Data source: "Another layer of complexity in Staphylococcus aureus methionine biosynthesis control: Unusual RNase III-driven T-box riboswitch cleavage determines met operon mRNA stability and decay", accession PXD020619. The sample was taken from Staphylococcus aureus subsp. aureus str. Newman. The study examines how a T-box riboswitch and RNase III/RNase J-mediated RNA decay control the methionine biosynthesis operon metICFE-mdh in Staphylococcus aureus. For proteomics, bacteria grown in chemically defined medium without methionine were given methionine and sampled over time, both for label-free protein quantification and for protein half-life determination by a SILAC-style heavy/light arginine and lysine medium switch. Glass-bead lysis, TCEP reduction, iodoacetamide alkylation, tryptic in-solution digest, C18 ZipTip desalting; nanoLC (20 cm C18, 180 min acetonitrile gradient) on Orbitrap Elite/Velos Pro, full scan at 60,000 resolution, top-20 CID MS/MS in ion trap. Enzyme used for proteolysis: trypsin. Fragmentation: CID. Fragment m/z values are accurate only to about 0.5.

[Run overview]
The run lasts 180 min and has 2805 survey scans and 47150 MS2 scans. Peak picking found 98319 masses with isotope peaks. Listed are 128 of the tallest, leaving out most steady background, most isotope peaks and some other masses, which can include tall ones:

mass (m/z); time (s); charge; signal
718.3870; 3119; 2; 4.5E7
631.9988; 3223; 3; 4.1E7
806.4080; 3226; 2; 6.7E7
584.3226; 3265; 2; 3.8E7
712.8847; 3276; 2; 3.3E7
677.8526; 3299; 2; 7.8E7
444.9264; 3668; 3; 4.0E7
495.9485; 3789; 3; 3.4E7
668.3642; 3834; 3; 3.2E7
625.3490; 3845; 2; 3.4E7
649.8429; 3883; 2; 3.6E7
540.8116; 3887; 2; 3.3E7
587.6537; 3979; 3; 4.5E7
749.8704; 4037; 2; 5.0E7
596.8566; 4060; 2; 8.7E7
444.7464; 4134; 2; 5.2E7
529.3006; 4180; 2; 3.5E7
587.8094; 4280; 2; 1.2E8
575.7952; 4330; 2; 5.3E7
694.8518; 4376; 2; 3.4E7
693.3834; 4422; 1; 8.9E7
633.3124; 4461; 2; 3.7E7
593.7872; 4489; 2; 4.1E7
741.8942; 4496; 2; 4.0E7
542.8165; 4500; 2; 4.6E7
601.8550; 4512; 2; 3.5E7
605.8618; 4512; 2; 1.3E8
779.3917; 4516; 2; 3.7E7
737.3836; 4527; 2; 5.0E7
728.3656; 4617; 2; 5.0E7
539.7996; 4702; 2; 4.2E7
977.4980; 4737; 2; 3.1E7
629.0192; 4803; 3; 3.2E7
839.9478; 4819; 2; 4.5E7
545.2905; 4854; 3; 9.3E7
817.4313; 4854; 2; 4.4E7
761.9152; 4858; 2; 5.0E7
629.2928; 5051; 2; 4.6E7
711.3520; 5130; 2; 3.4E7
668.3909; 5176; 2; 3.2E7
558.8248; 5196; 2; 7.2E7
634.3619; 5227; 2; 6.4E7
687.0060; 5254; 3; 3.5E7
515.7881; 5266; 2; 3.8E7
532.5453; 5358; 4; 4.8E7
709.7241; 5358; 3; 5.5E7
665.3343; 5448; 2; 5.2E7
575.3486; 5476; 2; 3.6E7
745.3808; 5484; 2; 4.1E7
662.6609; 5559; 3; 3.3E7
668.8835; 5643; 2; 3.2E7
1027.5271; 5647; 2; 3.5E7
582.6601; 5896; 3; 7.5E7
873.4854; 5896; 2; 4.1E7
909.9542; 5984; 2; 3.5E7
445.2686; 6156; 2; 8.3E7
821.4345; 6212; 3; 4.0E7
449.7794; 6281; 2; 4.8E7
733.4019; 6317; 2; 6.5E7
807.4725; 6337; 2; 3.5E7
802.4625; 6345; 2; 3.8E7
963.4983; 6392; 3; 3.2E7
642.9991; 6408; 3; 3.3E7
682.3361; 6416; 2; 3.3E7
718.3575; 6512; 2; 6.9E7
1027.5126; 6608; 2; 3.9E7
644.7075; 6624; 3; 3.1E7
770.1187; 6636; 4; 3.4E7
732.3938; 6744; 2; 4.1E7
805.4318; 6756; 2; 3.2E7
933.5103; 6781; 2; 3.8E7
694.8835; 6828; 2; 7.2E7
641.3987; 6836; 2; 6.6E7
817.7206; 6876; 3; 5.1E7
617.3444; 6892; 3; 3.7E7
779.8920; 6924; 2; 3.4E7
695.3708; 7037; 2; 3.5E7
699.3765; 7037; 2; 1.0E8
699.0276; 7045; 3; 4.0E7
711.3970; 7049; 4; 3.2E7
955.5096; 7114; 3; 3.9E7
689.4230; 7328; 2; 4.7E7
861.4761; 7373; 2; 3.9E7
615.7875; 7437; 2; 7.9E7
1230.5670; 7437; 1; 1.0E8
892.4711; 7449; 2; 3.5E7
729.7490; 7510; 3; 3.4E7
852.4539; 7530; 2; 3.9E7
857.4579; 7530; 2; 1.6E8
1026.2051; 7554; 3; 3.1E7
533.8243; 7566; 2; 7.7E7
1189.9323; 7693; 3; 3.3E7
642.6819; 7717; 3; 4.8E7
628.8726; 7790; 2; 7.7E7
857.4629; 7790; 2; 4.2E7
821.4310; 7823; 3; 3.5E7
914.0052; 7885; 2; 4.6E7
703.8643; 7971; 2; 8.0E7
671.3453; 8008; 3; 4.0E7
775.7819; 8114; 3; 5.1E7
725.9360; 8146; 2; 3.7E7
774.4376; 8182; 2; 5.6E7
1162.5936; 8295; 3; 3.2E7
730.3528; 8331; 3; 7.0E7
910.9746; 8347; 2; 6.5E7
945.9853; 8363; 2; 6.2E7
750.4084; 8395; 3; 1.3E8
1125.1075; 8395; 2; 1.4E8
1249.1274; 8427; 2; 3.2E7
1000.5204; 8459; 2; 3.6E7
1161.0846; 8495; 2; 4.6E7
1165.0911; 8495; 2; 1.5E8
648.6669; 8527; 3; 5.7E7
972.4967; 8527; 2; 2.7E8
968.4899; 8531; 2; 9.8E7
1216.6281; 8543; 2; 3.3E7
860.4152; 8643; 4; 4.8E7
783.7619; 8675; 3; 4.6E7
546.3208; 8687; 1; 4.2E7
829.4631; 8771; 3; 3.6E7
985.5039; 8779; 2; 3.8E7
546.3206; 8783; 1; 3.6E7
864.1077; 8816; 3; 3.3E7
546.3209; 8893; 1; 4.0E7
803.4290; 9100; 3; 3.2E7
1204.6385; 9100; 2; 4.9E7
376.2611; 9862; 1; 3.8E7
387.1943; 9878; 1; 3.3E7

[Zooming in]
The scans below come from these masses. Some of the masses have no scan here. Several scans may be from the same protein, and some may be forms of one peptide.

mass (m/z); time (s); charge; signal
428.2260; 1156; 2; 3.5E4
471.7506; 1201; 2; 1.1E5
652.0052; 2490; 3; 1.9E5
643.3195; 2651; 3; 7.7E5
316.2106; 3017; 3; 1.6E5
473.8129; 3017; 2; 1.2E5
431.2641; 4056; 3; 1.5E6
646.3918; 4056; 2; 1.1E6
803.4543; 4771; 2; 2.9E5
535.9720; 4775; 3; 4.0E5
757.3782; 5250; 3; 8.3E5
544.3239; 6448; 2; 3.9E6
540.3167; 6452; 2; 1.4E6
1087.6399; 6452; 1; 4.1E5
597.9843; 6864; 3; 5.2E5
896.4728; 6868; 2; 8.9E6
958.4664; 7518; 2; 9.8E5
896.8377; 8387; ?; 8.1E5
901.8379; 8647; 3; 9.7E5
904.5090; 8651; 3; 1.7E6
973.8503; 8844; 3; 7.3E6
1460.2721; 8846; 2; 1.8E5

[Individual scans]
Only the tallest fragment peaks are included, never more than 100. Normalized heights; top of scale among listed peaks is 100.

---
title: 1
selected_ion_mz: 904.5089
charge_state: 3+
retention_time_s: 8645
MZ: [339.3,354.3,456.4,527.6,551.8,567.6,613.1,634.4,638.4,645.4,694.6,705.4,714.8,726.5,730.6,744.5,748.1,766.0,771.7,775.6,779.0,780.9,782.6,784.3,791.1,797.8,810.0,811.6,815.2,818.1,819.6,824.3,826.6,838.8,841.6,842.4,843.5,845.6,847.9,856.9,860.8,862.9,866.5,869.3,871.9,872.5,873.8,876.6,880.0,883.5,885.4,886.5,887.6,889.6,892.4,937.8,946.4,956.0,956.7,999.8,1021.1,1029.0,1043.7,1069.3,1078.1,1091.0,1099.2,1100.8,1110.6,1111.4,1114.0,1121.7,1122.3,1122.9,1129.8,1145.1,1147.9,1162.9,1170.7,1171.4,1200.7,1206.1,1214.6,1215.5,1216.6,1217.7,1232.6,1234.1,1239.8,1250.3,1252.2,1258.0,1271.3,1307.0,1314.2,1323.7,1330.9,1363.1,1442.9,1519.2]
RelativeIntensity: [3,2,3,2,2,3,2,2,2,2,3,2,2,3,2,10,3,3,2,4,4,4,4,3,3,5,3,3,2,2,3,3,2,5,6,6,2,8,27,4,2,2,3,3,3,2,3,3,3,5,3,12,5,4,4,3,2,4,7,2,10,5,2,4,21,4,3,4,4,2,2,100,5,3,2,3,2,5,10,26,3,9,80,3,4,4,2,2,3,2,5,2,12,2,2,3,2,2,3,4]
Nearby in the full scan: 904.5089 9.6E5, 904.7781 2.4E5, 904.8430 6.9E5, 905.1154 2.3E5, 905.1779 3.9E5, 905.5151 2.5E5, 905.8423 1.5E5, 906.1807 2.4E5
Rank 1: VAISVSNEIIEILIDGTVTHAVNAPK(+8)
Match confidence: confident
Protein: D-3-phosphoglycerate dehydrogenase (serA, A0A0H3KDB7)
Peak labels: 744.5 [y7+], 845.6 [y8+], 847.9 [y24+++], 1021.1 [y19++], 1078.1 [y20++], 1121.7 [y21++], 1171.4 [y22++], 1206.1 [y23-NH3++ or y23-H2O++], 1214.6 [y23++], 1271.3 [y24++]

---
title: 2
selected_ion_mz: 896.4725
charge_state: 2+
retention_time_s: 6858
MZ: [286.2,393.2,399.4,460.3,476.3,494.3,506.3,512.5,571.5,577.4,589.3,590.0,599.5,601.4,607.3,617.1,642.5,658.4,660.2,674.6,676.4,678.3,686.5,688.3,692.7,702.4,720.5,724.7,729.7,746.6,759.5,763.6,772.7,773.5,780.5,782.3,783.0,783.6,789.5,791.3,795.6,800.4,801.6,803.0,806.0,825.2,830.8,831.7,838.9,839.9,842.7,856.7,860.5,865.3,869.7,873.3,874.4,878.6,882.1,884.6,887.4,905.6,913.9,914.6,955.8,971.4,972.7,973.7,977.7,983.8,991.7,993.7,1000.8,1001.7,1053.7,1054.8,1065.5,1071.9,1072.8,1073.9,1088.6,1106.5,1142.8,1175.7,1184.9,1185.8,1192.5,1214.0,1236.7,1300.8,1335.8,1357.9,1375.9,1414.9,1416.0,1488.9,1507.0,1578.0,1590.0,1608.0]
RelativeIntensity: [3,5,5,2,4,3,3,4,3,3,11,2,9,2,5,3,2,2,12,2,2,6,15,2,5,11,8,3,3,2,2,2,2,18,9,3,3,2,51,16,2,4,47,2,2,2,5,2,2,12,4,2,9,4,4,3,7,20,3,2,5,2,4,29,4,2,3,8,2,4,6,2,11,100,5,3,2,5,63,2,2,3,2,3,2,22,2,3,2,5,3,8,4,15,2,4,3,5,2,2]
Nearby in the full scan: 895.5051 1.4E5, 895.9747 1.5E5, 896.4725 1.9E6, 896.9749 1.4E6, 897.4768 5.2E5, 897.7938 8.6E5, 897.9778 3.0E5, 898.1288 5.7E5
Rank 1: ITYGGDLASIDSSLLTR(+10)
Match confidence: confident
Protein: D-3-phosphoglycerate dehydrogenase (serA, A0A0H3KDB7)
Peak labels: 286.2 [y2+], 399.4 [y3+], 512.5 [y4+], 589.3 [b6-H2O+], 599.5 [y5+], 607.3 [b6+], 686.5 [y6+], 702.4 [b7-H2O+], 720.5 [b7+], 773.5 [b8-H2O+], 780.5 [y15-H2O++], 783.6 [y7-H2O+], 789.5 [y15++], 791.3 [b8+], 801.6 [y7+], 839.9 [y16++], 860.5 [b9-H2O+], 878.6 [b9+], 914.6 [y8+], 973.7 [b10-H2O+], 991.7 [b10+], 1001.7 [y9+], 1072.8 [y10+], 1073.9 [y10+ iso1], 1106.5 [b11+], 1175.7 [b12-H2O+], 1185.8 [y11+], 1300.8 [y12+], 1357.9 [y13+], 1375.9 [b14-H2O+], 1414.9 [y14+], 1416.0 [y14+ iso1], 1488.9 [b15-H2O+], 1507.0 [b15+], 1578.0 [y15+], 1608.0 [b16+]

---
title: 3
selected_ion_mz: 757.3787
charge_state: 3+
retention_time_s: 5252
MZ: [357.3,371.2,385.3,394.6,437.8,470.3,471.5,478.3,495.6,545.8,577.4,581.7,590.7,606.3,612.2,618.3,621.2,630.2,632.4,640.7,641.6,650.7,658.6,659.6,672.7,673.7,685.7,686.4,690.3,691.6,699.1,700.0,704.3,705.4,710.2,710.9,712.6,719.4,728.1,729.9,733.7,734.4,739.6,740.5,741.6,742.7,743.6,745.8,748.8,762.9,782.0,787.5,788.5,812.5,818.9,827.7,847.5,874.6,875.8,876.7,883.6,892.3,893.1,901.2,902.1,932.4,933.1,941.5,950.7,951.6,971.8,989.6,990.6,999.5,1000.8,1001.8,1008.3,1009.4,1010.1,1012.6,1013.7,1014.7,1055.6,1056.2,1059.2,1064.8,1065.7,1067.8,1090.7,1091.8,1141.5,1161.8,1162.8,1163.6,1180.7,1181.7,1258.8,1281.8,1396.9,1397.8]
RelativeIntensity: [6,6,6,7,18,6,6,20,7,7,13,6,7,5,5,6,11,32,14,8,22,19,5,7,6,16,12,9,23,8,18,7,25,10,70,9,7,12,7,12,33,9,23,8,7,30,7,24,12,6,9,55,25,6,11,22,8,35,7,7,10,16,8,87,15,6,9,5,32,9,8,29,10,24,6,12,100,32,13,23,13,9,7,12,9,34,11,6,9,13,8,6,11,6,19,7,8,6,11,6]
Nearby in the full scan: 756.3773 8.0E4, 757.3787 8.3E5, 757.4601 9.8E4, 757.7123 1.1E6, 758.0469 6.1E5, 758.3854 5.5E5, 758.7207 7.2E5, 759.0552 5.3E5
Rank 1: AAIDVFEHEPATDSPLVAHDK(+8)
Match confidence: confident
Protein: D-3-phosphoglycerate dehydrogenase (serA, A0A0H3KDB7)
Peak labels: 371.2 [b4+], 437.8 [y8++], 470.3 [b5+], 478.3 [y4+], 545.8 [y10++], 577.4 [y5+], 630.2 [y12++], 632.4 [b12-H2O++], 641.6 [b12++], 699.1 [b13++], 710.2 [y19+++], 733.7 [b14-H2O++ or y20+++], 742.7 [b14++], 762.9 [y14++], 782.0 [b15-H2O++], 787.5 [y7+], 788.5 [y7+ iso1], 827.7 [y15++], 847.5 [b16++], 874.6 [y8+], 883.6 [b8+], 901.2 [y16++], 950.7 [y17++], 989.6 [y9+], 990.6 [y9+ iso1], 1008.3 [y18++], 1012.6 [b9+], 1013.7 [b9+ iso1], 1064.8 [y19++], 1090.7 [y10+], 1161.8 [y11+], 1180.7 [b11+], 1181.7 [b11+ iso1], 1258.8 [y12+], 1281.8 [b12+]

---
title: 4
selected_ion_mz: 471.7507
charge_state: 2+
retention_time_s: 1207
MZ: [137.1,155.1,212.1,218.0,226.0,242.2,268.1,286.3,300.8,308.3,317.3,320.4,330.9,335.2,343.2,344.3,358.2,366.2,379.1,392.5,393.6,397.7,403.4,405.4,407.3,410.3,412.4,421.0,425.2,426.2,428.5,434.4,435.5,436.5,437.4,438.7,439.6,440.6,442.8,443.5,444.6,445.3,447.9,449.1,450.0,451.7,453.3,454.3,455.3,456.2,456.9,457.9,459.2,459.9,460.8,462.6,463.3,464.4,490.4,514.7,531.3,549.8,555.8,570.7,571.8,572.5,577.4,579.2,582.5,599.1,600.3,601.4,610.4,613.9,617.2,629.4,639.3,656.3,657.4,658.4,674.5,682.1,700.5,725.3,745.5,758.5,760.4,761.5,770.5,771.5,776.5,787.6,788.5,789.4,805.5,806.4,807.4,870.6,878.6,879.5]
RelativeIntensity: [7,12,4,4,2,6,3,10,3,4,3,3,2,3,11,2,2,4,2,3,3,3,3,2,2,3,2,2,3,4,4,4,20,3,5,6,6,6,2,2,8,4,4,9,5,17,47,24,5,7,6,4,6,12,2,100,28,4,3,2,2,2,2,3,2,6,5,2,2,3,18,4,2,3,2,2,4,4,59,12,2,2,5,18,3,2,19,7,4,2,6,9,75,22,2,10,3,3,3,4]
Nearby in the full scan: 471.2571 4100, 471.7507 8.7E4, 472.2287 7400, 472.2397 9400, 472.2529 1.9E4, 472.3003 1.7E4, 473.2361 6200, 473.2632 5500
Rank 1: R(+10)AQSFGMK(+8)
Match confidence: confident
Protein: D-3-phosphoglycerate dehydrogenase (serA, A0A0H3KDB7)
Peak labels: 137.1 [y1-H2O+], 155.1 [y1+], 286.3 [y2+], 343.2 [y3+], 366.2 [b3+], 453.3 [b4+], 462.6 [p-H2O++], 490.4 [y4+], 577.4 [y5+], 600.3 [b5+], 601.4 [b5+ iso1], 639.3 [b6-H2O+], 657.4 [b6+], 658.4 [b6+ iso1], 758.5 [y7-H2O+], 760.4 [a7+], 776.5 [y7+], 788.5 [b7+], 789.4 [b7+ iso1]

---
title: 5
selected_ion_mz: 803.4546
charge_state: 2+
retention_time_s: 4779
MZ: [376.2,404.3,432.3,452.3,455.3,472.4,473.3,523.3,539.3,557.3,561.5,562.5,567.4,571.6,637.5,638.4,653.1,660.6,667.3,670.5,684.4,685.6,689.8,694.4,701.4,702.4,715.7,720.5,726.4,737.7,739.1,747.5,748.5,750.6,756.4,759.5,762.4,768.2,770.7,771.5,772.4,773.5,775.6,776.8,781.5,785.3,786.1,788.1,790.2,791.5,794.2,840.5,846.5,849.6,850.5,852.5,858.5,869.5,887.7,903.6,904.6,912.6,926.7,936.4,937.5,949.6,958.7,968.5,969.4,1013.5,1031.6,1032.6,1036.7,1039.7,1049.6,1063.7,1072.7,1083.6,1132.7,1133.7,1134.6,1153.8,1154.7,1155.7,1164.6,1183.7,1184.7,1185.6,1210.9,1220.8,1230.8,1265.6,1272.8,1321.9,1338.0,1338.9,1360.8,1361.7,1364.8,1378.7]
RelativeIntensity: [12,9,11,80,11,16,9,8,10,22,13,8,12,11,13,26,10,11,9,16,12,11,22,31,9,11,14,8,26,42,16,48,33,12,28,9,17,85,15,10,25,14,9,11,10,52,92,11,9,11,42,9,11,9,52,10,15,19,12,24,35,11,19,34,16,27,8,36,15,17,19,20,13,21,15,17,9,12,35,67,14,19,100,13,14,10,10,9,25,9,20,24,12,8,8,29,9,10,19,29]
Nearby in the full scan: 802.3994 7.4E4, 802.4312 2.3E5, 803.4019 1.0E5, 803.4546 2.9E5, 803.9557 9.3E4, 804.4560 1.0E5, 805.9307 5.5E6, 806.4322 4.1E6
Rank 1: MK(+8)QFNVLVADPISK(+8)
Match confidence: confident
Protein: D-3-phosphoglycerate dehydrogenase (serA, A0A0H3KDB7)
Peak labels: 452.3 [y4+], 567.4 [y5+], 638.4 [y6+], 756.4 [b6+], 794.2 [p-H2O++], 850.5 [y8+], 852.5 [b7-NH3+], 869.5 [b7+], 949.6 [y9+], 968.5 [b8+], 969.4 [b8+ iso1], 1039.7 [b9+], 1063.7 [y10+], 1154.7 [b10+], 1155.7 [b10+ iso1], 1338.9 [y12+], 1364.8 [b12+]

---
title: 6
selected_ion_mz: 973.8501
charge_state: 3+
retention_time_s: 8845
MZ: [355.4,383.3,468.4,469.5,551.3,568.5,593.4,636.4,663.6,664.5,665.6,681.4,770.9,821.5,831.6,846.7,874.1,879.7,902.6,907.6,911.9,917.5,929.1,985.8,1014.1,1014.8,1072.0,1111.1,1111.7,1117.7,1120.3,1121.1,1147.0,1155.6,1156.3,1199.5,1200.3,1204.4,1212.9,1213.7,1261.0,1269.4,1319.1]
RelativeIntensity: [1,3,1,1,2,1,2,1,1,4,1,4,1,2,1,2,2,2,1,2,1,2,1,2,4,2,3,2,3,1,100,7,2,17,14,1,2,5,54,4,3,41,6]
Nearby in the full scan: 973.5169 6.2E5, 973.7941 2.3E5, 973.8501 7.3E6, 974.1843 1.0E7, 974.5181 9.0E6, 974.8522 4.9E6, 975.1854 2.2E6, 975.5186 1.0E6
Rank 1: GILVINAPDGNTISATEHTLAMLLSMAR(+10)
Match confidence: probable
Protein: D-3-phosphoglycerate dehydrogenase (serA, A0A0H3KDB7)
Peak labels: 383.3 [b4+], 664.5 [b7-NH3+], 665.6 [b7-NH3+ iso1], 681.4 [b7+], 821.5 [y15++], 846.7 [y24+++], 1014.1 [y19++], 1072.0 [y20++], 1120.3 [y21++], 1155.6 [y22++], 1212.9 [y23++], 1269.4 [y24++], 1319.1 [y25++]

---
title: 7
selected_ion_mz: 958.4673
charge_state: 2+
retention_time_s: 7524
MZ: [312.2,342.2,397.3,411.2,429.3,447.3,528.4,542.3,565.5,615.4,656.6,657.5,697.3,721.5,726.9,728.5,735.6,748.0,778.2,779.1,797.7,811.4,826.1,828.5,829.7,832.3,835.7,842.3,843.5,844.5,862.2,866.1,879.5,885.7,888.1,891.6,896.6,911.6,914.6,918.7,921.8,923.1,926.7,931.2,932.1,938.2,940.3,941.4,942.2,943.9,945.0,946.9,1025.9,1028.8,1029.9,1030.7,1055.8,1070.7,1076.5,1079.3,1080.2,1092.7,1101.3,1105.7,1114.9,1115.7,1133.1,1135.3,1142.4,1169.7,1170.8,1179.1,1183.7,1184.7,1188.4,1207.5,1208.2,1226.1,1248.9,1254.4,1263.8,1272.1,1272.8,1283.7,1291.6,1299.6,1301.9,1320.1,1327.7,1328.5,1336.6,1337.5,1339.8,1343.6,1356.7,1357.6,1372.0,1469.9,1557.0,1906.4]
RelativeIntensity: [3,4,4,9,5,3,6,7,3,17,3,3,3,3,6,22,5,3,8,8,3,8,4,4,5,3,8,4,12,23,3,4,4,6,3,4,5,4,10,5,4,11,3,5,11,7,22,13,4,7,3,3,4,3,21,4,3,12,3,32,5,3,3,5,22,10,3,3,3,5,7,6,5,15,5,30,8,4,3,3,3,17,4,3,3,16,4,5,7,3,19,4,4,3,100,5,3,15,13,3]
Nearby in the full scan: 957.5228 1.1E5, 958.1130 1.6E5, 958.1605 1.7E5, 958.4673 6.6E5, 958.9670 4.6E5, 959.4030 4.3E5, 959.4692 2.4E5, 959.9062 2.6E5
Rank 1: EVMSIGDNLNDLSMLEK(+8)
Match confidence: confident
Protein: Hydrolase, haloacid dehalogenase-like protein (NWMN_0521, A0A0H3KEM4)
Peak labels: 342.2 [b3-H2O+], 397.3 [y3+], 429.3 [b4-H2O+], 447.3 [b4+], 528.4 [y4+], 542.3 [b5-H2O+], 615.4 [y5+], 728.5 [y6+], 735.6 [y13++], 779.1 [y14++], 828.5 [b8-H2O+], 835.7 [y15-H2O++], 843.5 [y7+], 844.5 [y15++], 1070.7 [y9+], 1184.7 [y10+], 1283.7 [b12-H2O+], 1299.6 [y11+], 1339.8 [y12-NH3+], 1356.7 [y12+], 1357.6 [y12+ iso1], 1469.9 [y13+], 1557.0 [y14+]

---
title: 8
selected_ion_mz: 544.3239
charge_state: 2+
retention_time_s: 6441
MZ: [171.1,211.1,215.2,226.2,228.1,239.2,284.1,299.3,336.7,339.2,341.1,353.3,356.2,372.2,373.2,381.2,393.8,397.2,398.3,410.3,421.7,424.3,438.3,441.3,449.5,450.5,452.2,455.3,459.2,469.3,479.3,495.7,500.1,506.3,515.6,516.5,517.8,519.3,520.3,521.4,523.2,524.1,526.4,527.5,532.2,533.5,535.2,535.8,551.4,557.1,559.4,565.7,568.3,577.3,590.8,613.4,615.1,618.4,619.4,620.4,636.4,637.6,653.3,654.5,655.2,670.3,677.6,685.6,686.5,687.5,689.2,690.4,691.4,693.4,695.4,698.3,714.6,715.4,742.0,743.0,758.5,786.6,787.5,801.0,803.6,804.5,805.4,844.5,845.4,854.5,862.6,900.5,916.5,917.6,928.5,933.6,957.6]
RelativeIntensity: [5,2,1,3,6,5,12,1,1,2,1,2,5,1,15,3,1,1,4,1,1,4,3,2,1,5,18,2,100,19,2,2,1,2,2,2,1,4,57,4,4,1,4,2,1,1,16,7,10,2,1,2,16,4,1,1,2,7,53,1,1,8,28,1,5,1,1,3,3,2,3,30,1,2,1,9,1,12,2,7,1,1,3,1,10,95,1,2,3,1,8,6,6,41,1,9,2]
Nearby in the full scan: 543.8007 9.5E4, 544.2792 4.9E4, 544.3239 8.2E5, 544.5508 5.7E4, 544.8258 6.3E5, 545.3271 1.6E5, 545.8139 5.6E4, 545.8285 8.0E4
Rank 1: GLINAVFFAK(+8)
Match confidence: confident
Protein: D-3-phosphoglycerate dehydrogenase (serA, A0A0H3KDB7)
Peak labels: 171.1 [b2+], 226.2 [y2+], 284.1 [b3+], 356.2 [y3-NH3+], 373.2 [y3+], 381.2 [b4-NH3+], 398.3 [b4+], 441.3 [a5+], 452.2 [b5-NH3+], 459.2 [y8++], 469.3 [b5+], 520.3 [y4+], 521.4 [y4+ iso1], 535.2 [p-H2O++], 551.4 [b6-NH3+], 568.3 [b6+], 619.4 [y5+], 620.4 [y5+ iso1], 690.4 [y6+], 691.4 [y6+ iso1], 715.4 [b7+], 787.5 [y7-NH3+], 804.5 [y7+], 805.4 [y7+ iso1], 845.4 [b8-NH3+], 862.6 [b8+], 900.5 [y8-NH3+], 916.5 [b9-NH3+], 917.6 [y8+], 933.6 [b9+]

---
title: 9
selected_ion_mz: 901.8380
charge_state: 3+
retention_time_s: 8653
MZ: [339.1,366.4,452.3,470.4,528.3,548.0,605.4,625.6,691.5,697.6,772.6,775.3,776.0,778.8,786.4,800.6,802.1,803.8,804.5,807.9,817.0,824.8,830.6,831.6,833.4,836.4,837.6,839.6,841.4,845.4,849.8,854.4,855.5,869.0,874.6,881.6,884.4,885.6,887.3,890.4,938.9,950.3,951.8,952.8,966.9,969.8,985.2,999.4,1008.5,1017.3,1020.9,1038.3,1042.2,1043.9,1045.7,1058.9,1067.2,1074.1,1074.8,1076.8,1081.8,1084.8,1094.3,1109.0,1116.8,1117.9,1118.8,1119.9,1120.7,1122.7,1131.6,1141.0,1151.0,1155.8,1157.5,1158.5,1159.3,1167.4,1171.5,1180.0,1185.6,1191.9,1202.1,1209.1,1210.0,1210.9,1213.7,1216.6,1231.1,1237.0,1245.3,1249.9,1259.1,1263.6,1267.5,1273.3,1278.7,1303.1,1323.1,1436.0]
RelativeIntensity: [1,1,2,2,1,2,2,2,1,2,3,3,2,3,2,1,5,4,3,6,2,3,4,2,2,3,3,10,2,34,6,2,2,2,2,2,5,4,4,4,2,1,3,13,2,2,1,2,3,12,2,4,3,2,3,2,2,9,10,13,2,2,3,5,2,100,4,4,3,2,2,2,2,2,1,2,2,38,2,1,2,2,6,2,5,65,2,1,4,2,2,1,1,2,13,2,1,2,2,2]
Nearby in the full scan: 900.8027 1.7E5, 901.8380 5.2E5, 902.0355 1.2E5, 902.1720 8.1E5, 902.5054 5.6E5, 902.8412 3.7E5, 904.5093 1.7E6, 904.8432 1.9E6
Compared with scan 1, the neutral mass is about 8.01 Da lighter. Moved by the same mass, divided by the ion's charge: that scan's y8+ to 837.6, y19++ to 1017.3, y20++ to 1074.1, y21++ to 1117.9, y22++ to 1167.4.
Rank 1: VAISVSNEIIEILIDGTVTHAVNAPK
Match confidence: confident
Protein: D-3-phosphoglycerate dehydrogenase (serA, A0A0H3KDB7)
Peak labels: 837.6 [y8+], 839.6 [y16++], 845.4 [y24+++], 884.4 [b17++], 952.8 [y18++], 1017.3 [y19++], 1074.1 [y20++], 1076.8 [y11-H2O+], 1117.9 [y21++], 1155.8 [b11+], 1167.4 [y22++], 1210.9 [y23++], 1267.5 [y24++]

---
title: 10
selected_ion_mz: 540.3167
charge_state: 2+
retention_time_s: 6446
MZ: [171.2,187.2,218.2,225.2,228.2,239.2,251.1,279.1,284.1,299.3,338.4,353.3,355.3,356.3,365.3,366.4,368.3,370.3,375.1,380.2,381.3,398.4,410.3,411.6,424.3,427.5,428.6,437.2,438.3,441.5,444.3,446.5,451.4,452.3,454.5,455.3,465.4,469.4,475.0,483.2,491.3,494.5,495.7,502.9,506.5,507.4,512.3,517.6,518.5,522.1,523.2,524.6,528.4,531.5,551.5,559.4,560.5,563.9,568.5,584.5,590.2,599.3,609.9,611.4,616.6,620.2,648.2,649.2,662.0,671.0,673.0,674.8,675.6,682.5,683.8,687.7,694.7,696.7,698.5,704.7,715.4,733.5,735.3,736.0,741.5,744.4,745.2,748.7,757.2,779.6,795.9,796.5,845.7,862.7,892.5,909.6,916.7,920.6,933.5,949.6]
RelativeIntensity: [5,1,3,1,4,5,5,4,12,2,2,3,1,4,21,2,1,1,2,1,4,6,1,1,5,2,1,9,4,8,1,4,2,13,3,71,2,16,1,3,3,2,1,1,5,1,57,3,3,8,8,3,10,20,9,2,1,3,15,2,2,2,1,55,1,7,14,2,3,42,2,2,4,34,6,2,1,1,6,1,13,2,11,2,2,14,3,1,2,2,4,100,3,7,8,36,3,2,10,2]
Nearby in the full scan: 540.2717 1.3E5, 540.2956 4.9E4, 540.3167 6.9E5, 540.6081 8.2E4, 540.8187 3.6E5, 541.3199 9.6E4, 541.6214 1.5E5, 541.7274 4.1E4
Relative to scan 8, the neutral mass is about 8.01 Da lighter. Recurring here: that scan's b2+, b3+, b4+, b5+, b6+, b7+, b8+ and b9+. Shifted by that mass: that scan's y2+ to 218.2, y3+ to 365.3, y4+ to 512.3, y5+ to 611.4, y6+ to 682.5.
Rank 1: GLINAVFFAK
Match confidence: confident
Protein: D-3-phosphoglycerate dehydrogenase (serA, A0A0H3KDB7)
Peak labels: 171.2 [b2+], 218.2 [y2+], 284.1 [b3+], 365.3 [y3+], 366.4 [y3+ iso1], 381.3 [b4-NH3+], 398.4 [b4+], 452.3 [b5-NH3+], 455.3 [y8++], 469.4 [b5+], 512.3 [y4+], 531.5 [p-H2O++], 551.5 [b6-NH3+], 568.5 [b6+], 611.4 [y5+], 682.5 [y6+], 698.5 [b7-NH3+], 715.4 [b7+], 796.5 [y7+], 862.7 [b8+], 892.5 [y8-NH3+], 909.6 [y8+], 933.5 [b9+]

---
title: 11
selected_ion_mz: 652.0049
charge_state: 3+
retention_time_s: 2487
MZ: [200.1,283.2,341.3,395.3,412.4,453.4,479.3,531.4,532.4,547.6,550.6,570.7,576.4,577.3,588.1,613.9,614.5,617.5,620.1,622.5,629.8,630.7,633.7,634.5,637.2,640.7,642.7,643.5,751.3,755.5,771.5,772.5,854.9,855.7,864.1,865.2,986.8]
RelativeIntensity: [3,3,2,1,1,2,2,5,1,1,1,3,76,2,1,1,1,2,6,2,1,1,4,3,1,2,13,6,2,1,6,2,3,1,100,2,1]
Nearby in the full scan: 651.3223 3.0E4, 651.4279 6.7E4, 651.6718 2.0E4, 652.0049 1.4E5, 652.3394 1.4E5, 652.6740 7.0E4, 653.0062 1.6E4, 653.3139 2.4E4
Rank 1: no peptide assigned

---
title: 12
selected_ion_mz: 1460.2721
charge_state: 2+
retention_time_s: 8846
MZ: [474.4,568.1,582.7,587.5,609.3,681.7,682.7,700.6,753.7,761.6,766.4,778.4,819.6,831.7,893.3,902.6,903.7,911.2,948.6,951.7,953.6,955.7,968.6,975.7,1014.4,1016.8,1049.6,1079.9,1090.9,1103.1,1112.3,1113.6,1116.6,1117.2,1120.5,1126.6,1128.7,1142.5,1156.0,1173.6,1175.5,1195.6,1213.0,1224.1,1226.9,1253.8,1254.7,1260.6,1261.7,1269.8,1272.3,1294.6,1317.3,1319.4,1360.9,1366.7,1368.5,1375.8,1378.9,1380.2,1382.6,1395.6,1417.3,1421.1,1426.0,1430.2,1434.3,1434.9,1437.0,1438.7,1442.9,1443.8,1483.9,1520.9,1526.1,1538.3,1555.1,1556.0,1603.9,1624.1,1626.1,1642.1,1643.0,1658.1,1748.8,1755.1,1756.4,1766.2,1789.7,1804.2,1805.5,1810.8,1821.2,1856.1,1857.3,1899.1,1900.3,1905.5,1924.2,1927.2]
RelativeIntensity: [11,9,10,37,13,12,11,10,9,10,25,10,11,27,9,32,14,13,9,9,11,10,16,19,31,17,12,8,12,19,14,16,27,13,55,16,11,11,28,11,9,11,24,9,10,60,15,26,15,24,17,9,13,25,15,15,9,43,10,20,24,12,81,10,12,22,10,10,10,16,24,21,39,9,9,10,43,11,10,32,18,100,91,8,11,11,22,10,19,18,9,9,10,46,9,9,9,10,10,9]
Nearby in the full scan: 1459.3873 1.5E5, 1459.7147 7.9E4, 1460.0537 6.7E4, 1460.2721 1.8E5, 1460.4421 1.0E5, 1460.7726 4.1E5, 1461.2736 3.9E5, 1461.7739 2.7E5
The same neutral mass as scan 6, in a different charge state and at about the same time. Shared peaks include that scan's b7+, y19++, y21++, y22++ and y23++.
Rank 1: GILVINAPDGNTISATEHTLAMLLSMAR(+10)
Match confidence: confident
Protein: D-3-phosphoglycerate dehydrogenase (serA, A0A0H3KDB7)
Peak labels: 474.4 [y4+], 587.5 [y5+], 681.7 [b7+], 700.6 [y6+], 761.6 [b8-NH3+], 778.4 [b8+ or y14++], 831.7 [y7+], 902.6 [y8+], 903.7 [y8+ iso1], 1014.4 [y19++], 1116.6 [y10+], 1120.5 [y21++], 1156.0 [y22++], 1213.0 [y23++], 1253.8 [y11+], 1254.7 [y11+ iso1], 1437.0 [b15+], 1483.9 [y13+], 1520.9 [b16-NH3+], 1555.1 [y14+], 1556.0 [y14+ iso1], 1642.1 [y15+], 1643.0 [y15+ iso1], 1755.1 [y16+], 1804.2 [b18+], 1856.1 [y17+], 1857.3 [y17+ iso1]

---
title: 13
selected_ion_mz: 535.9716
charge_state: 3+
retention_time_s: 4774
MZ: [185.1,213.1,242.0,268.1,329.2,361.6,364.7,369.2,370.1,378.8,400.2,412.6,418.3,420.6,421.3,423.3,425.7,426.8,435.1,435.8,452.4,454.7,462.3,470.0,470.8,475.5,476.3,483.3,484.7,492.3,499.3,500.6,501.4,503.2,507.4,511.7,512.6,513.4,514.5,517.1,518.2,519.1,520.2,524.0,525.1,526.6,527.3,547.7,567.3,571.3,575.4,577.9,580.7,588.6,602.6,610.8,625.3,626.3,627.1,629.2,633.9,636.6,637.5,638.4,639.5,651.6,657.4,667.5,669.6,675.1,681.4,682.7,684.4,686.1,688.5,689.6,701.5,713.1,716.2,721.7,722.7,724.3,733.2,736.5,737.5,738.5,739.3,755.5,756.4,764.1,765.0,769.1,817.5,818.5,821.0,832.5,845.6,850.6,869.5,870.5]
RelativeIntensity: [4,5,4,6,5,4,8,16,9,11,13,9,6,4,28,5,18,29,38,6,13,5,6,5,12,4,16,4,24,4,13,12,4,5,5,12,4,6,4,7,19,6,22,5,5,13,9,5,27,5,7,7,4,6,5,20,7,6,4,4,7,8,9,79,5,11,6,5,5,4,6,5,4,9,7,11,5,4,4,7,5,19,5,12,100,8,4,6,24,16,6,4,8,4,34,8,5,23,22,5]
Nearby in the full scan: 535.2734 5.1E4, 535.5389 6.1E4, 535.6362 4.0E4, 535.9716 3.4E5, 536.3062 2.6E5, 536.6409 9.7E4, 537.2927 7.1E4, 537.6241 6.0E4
Same neutral mass as scan 5, at another charge and at about the same time. The peaks in common include scan 5's b6+, b7+, y4+, y5+, y6+ and y8+.
Rank 1: MK(+8)QFNVLVADPISK(+8)
Match confidence: confident
Protein: D-3-phosphoglycerate dehydrogenase (serA, A0A0H3KDB7)
Peak labels: 268.1 [b2+], 369.2 [y7++], 378.8 [b6++], 425.7 [y8++], 435.1 [b7++], 452.4 [y4+], 520.2 [b9++], 567.3 [y5+], 638.4 [y6+], 639.5 [y6+ iso1], 657.4 [b5+], 737.5 [y7+], 756.4 [b6+], 832.5 [y8-H2O+], 850.6 [y8+], 869.5 [b7+], 870.5 [b7+ iso1]

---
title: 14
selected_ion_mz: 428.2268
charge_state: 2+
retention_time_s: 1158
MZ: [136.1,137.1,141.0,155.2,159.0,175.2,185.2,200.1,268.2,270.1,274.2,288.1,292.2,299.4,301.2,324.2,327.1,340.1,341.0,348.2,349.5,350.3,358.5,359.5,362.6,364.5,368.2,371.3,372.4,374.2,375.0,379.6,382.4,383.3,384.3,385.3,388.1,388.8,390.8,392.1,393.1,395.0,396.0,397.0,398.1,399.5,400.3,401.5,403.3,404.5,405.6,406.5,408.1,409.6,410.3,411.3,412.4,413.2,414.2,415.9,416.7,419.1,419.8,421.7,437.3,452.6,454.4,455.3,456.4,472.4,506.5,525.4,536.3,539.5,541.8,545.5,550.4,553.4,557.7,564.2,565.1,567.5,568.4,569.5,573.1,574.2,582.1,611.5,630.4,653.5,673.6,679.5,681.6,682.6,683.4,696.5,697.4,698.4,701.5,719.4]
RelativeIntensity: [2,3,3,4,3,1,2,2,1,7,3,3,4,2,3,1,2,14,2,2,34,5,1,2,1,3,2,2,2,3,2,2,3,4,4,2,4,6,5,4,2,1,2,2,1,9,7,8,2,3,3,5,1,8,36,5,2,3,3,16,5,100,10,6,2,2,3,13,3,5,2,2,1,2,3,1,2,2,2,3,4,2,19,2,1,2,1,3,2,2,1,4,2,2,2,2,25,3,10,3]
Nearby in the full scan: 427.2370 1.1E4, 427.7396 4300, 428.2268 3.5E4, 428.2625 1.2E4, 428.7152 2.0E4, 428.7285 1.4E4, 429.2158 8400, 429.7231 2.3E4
Rank 1: GTELYHK(+8)
Match confidence: confident
Protein: D-3-phosphoglycerate dehydrogenase (serA, A0A0H3KDB7)
Peak labels: 137.1 [y1-H2O+], 155.2 [y1+], 270.1 [b3-H2O+], 288.1 [b3+], 292.2 [y2+], 349.5 [y5++], 383.3 [b4-H2O+], 419.1 [p-H2O++], 455.3 [y3+], 456.4 [y3+ iso1], 568.4 [y4+], 569.5 [y4+ iso1], 679.5 [y5-H2O+], 683.4 [b6-H2O+], 697.4 [y5+], 698.4 [y5+ iso1], 701.5 [b6+]

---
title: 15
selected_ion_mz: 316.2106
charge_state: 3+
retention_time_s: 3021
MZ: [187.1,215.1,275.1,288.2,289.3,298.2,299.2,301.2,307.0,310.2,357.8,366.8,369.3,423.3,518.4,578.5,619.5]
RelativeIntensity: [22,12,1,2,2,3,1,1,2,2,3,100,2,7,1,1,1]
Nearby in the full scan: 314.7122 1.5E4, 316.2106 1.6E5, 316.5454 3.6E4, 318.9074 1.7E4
Rank 1: TIITHILK(+8)
Match confidence: confident
Protein: D-3-phosphoglycerate dehydrogenase (serA, A0A0H3KDB7)
Peak labels: 187.1 [a2+], 215.1 [b2+ or b4++], 357.8 [y6-H2O++], 366.8 [y6++], 423.3 [y7++], 518.4 [y4+]

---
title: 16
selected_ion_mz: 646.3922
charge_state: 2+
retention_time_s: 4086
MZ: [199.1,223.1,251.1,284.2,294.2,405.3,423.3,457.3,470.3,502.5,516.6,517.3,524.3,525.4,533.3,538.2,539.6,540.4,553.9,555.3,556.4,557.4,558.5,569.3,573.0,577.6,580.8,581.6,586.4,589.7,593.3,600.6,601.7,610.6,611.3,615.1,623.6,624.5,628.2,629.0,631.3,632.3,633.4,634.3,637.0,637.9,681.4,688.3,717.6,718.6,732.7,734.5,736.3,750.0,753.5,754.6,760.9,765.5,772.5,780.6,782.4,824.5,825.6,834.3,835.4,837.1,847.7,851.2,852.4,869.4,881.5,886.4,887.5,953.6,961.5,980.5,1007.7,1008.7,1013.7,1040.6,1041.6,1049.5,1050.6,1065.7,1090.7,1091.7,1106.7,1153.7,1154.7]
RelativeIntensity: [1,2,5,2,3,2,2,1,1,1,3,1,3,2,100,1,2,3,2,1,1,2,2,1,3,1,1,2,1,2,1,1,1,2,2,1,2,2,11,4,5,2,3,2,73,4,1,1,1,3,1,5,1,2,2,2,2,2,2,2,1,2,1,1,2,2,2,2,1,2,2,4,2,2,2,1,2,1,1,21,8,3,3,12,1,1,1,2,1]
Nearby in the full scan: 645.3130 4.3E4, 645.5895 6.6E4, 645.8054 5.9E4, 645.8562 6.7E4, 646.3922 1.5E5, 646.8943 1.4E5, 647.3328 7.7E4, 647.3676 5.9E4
Rank 1: IIPSYHALIVR(+10)
Match confidence: confident
Protein: D-3-phosphoglycerate dehydrogenase (serA, A0A0H3KDB7)
Peak labels: 533.3 [y9++], 581.6 [y5+], 637.0 [p-H2O++], 718.6 [y6+], 1065.7 [y9+]

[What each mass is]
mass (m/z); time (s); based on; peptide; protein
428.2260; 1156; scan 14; GTELYHK(+8); serA
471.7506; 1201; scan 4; R(+10)AQSFGMK(+8); serA
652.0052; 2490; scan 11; unassigned; -
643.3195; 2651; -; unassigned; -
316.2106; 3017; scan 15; TIITHILK(+8); serA
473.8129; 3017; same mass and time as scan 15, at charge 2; TIITHILK(+8); serA
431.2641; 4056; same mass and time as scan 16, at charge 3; IIPSYHALIVR(+10); serA
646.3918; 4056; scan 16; IIPSYHALIVR(+10); serA
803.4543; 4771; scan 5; MK(+8)QFNVLVADPISK(+8); serA
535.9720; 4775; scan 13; MK(+8)QFNVLVADPISK(+8); serA
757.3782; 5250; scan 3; AAIDVFEHEPATDSPLVAHDK(+8); serA
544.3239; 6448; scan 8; GLINAVFFAK(+8); serA
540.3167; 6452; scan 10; GLINAVFFAK; serA
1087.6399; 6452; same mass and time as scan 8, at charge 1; GLINAVFFAK(+8); serA
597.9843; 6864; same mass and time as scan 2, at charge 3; ITYGGDLASIDSSLLTR(+10); serA
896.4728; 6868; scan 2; ITYGGDLASIDSSLLTR(+10); serA
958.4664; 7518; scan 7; EVMSIGDNLNDLSMLEK(+8); Hydrolase, haloacid dehalogenase-like protein (A0A0H3KEM4)
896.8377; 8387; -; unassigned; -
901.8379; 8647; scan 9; VAISVSNEIIEILIDGTVTHAVNAPK; serA
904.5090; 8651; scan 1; VAISVSNEIIEILIDGTVTHAVNAPK(+8); serA
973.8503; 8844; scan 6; GILVINAPDGNTISATEHTLAMLLSMAR(+10); serA
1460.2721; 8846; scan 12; GILVINAPDGNTISATEHTLAMLLSMAR(+10); serA

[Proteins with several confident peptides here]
- Scans 1, 2, 3, 4, 5, 6, 8, 9, 10, 12, 13, 14, 15 and 16: 10 peptides of D-3-phosphoglycerate dehydrogenase (serA, A0A0H3KDB7). These scans cover residues 1-14, 42-52, 90-117, 138-144, 161-168, 213-222, 255-275, 293-318 and 355-379 of its 534 residues.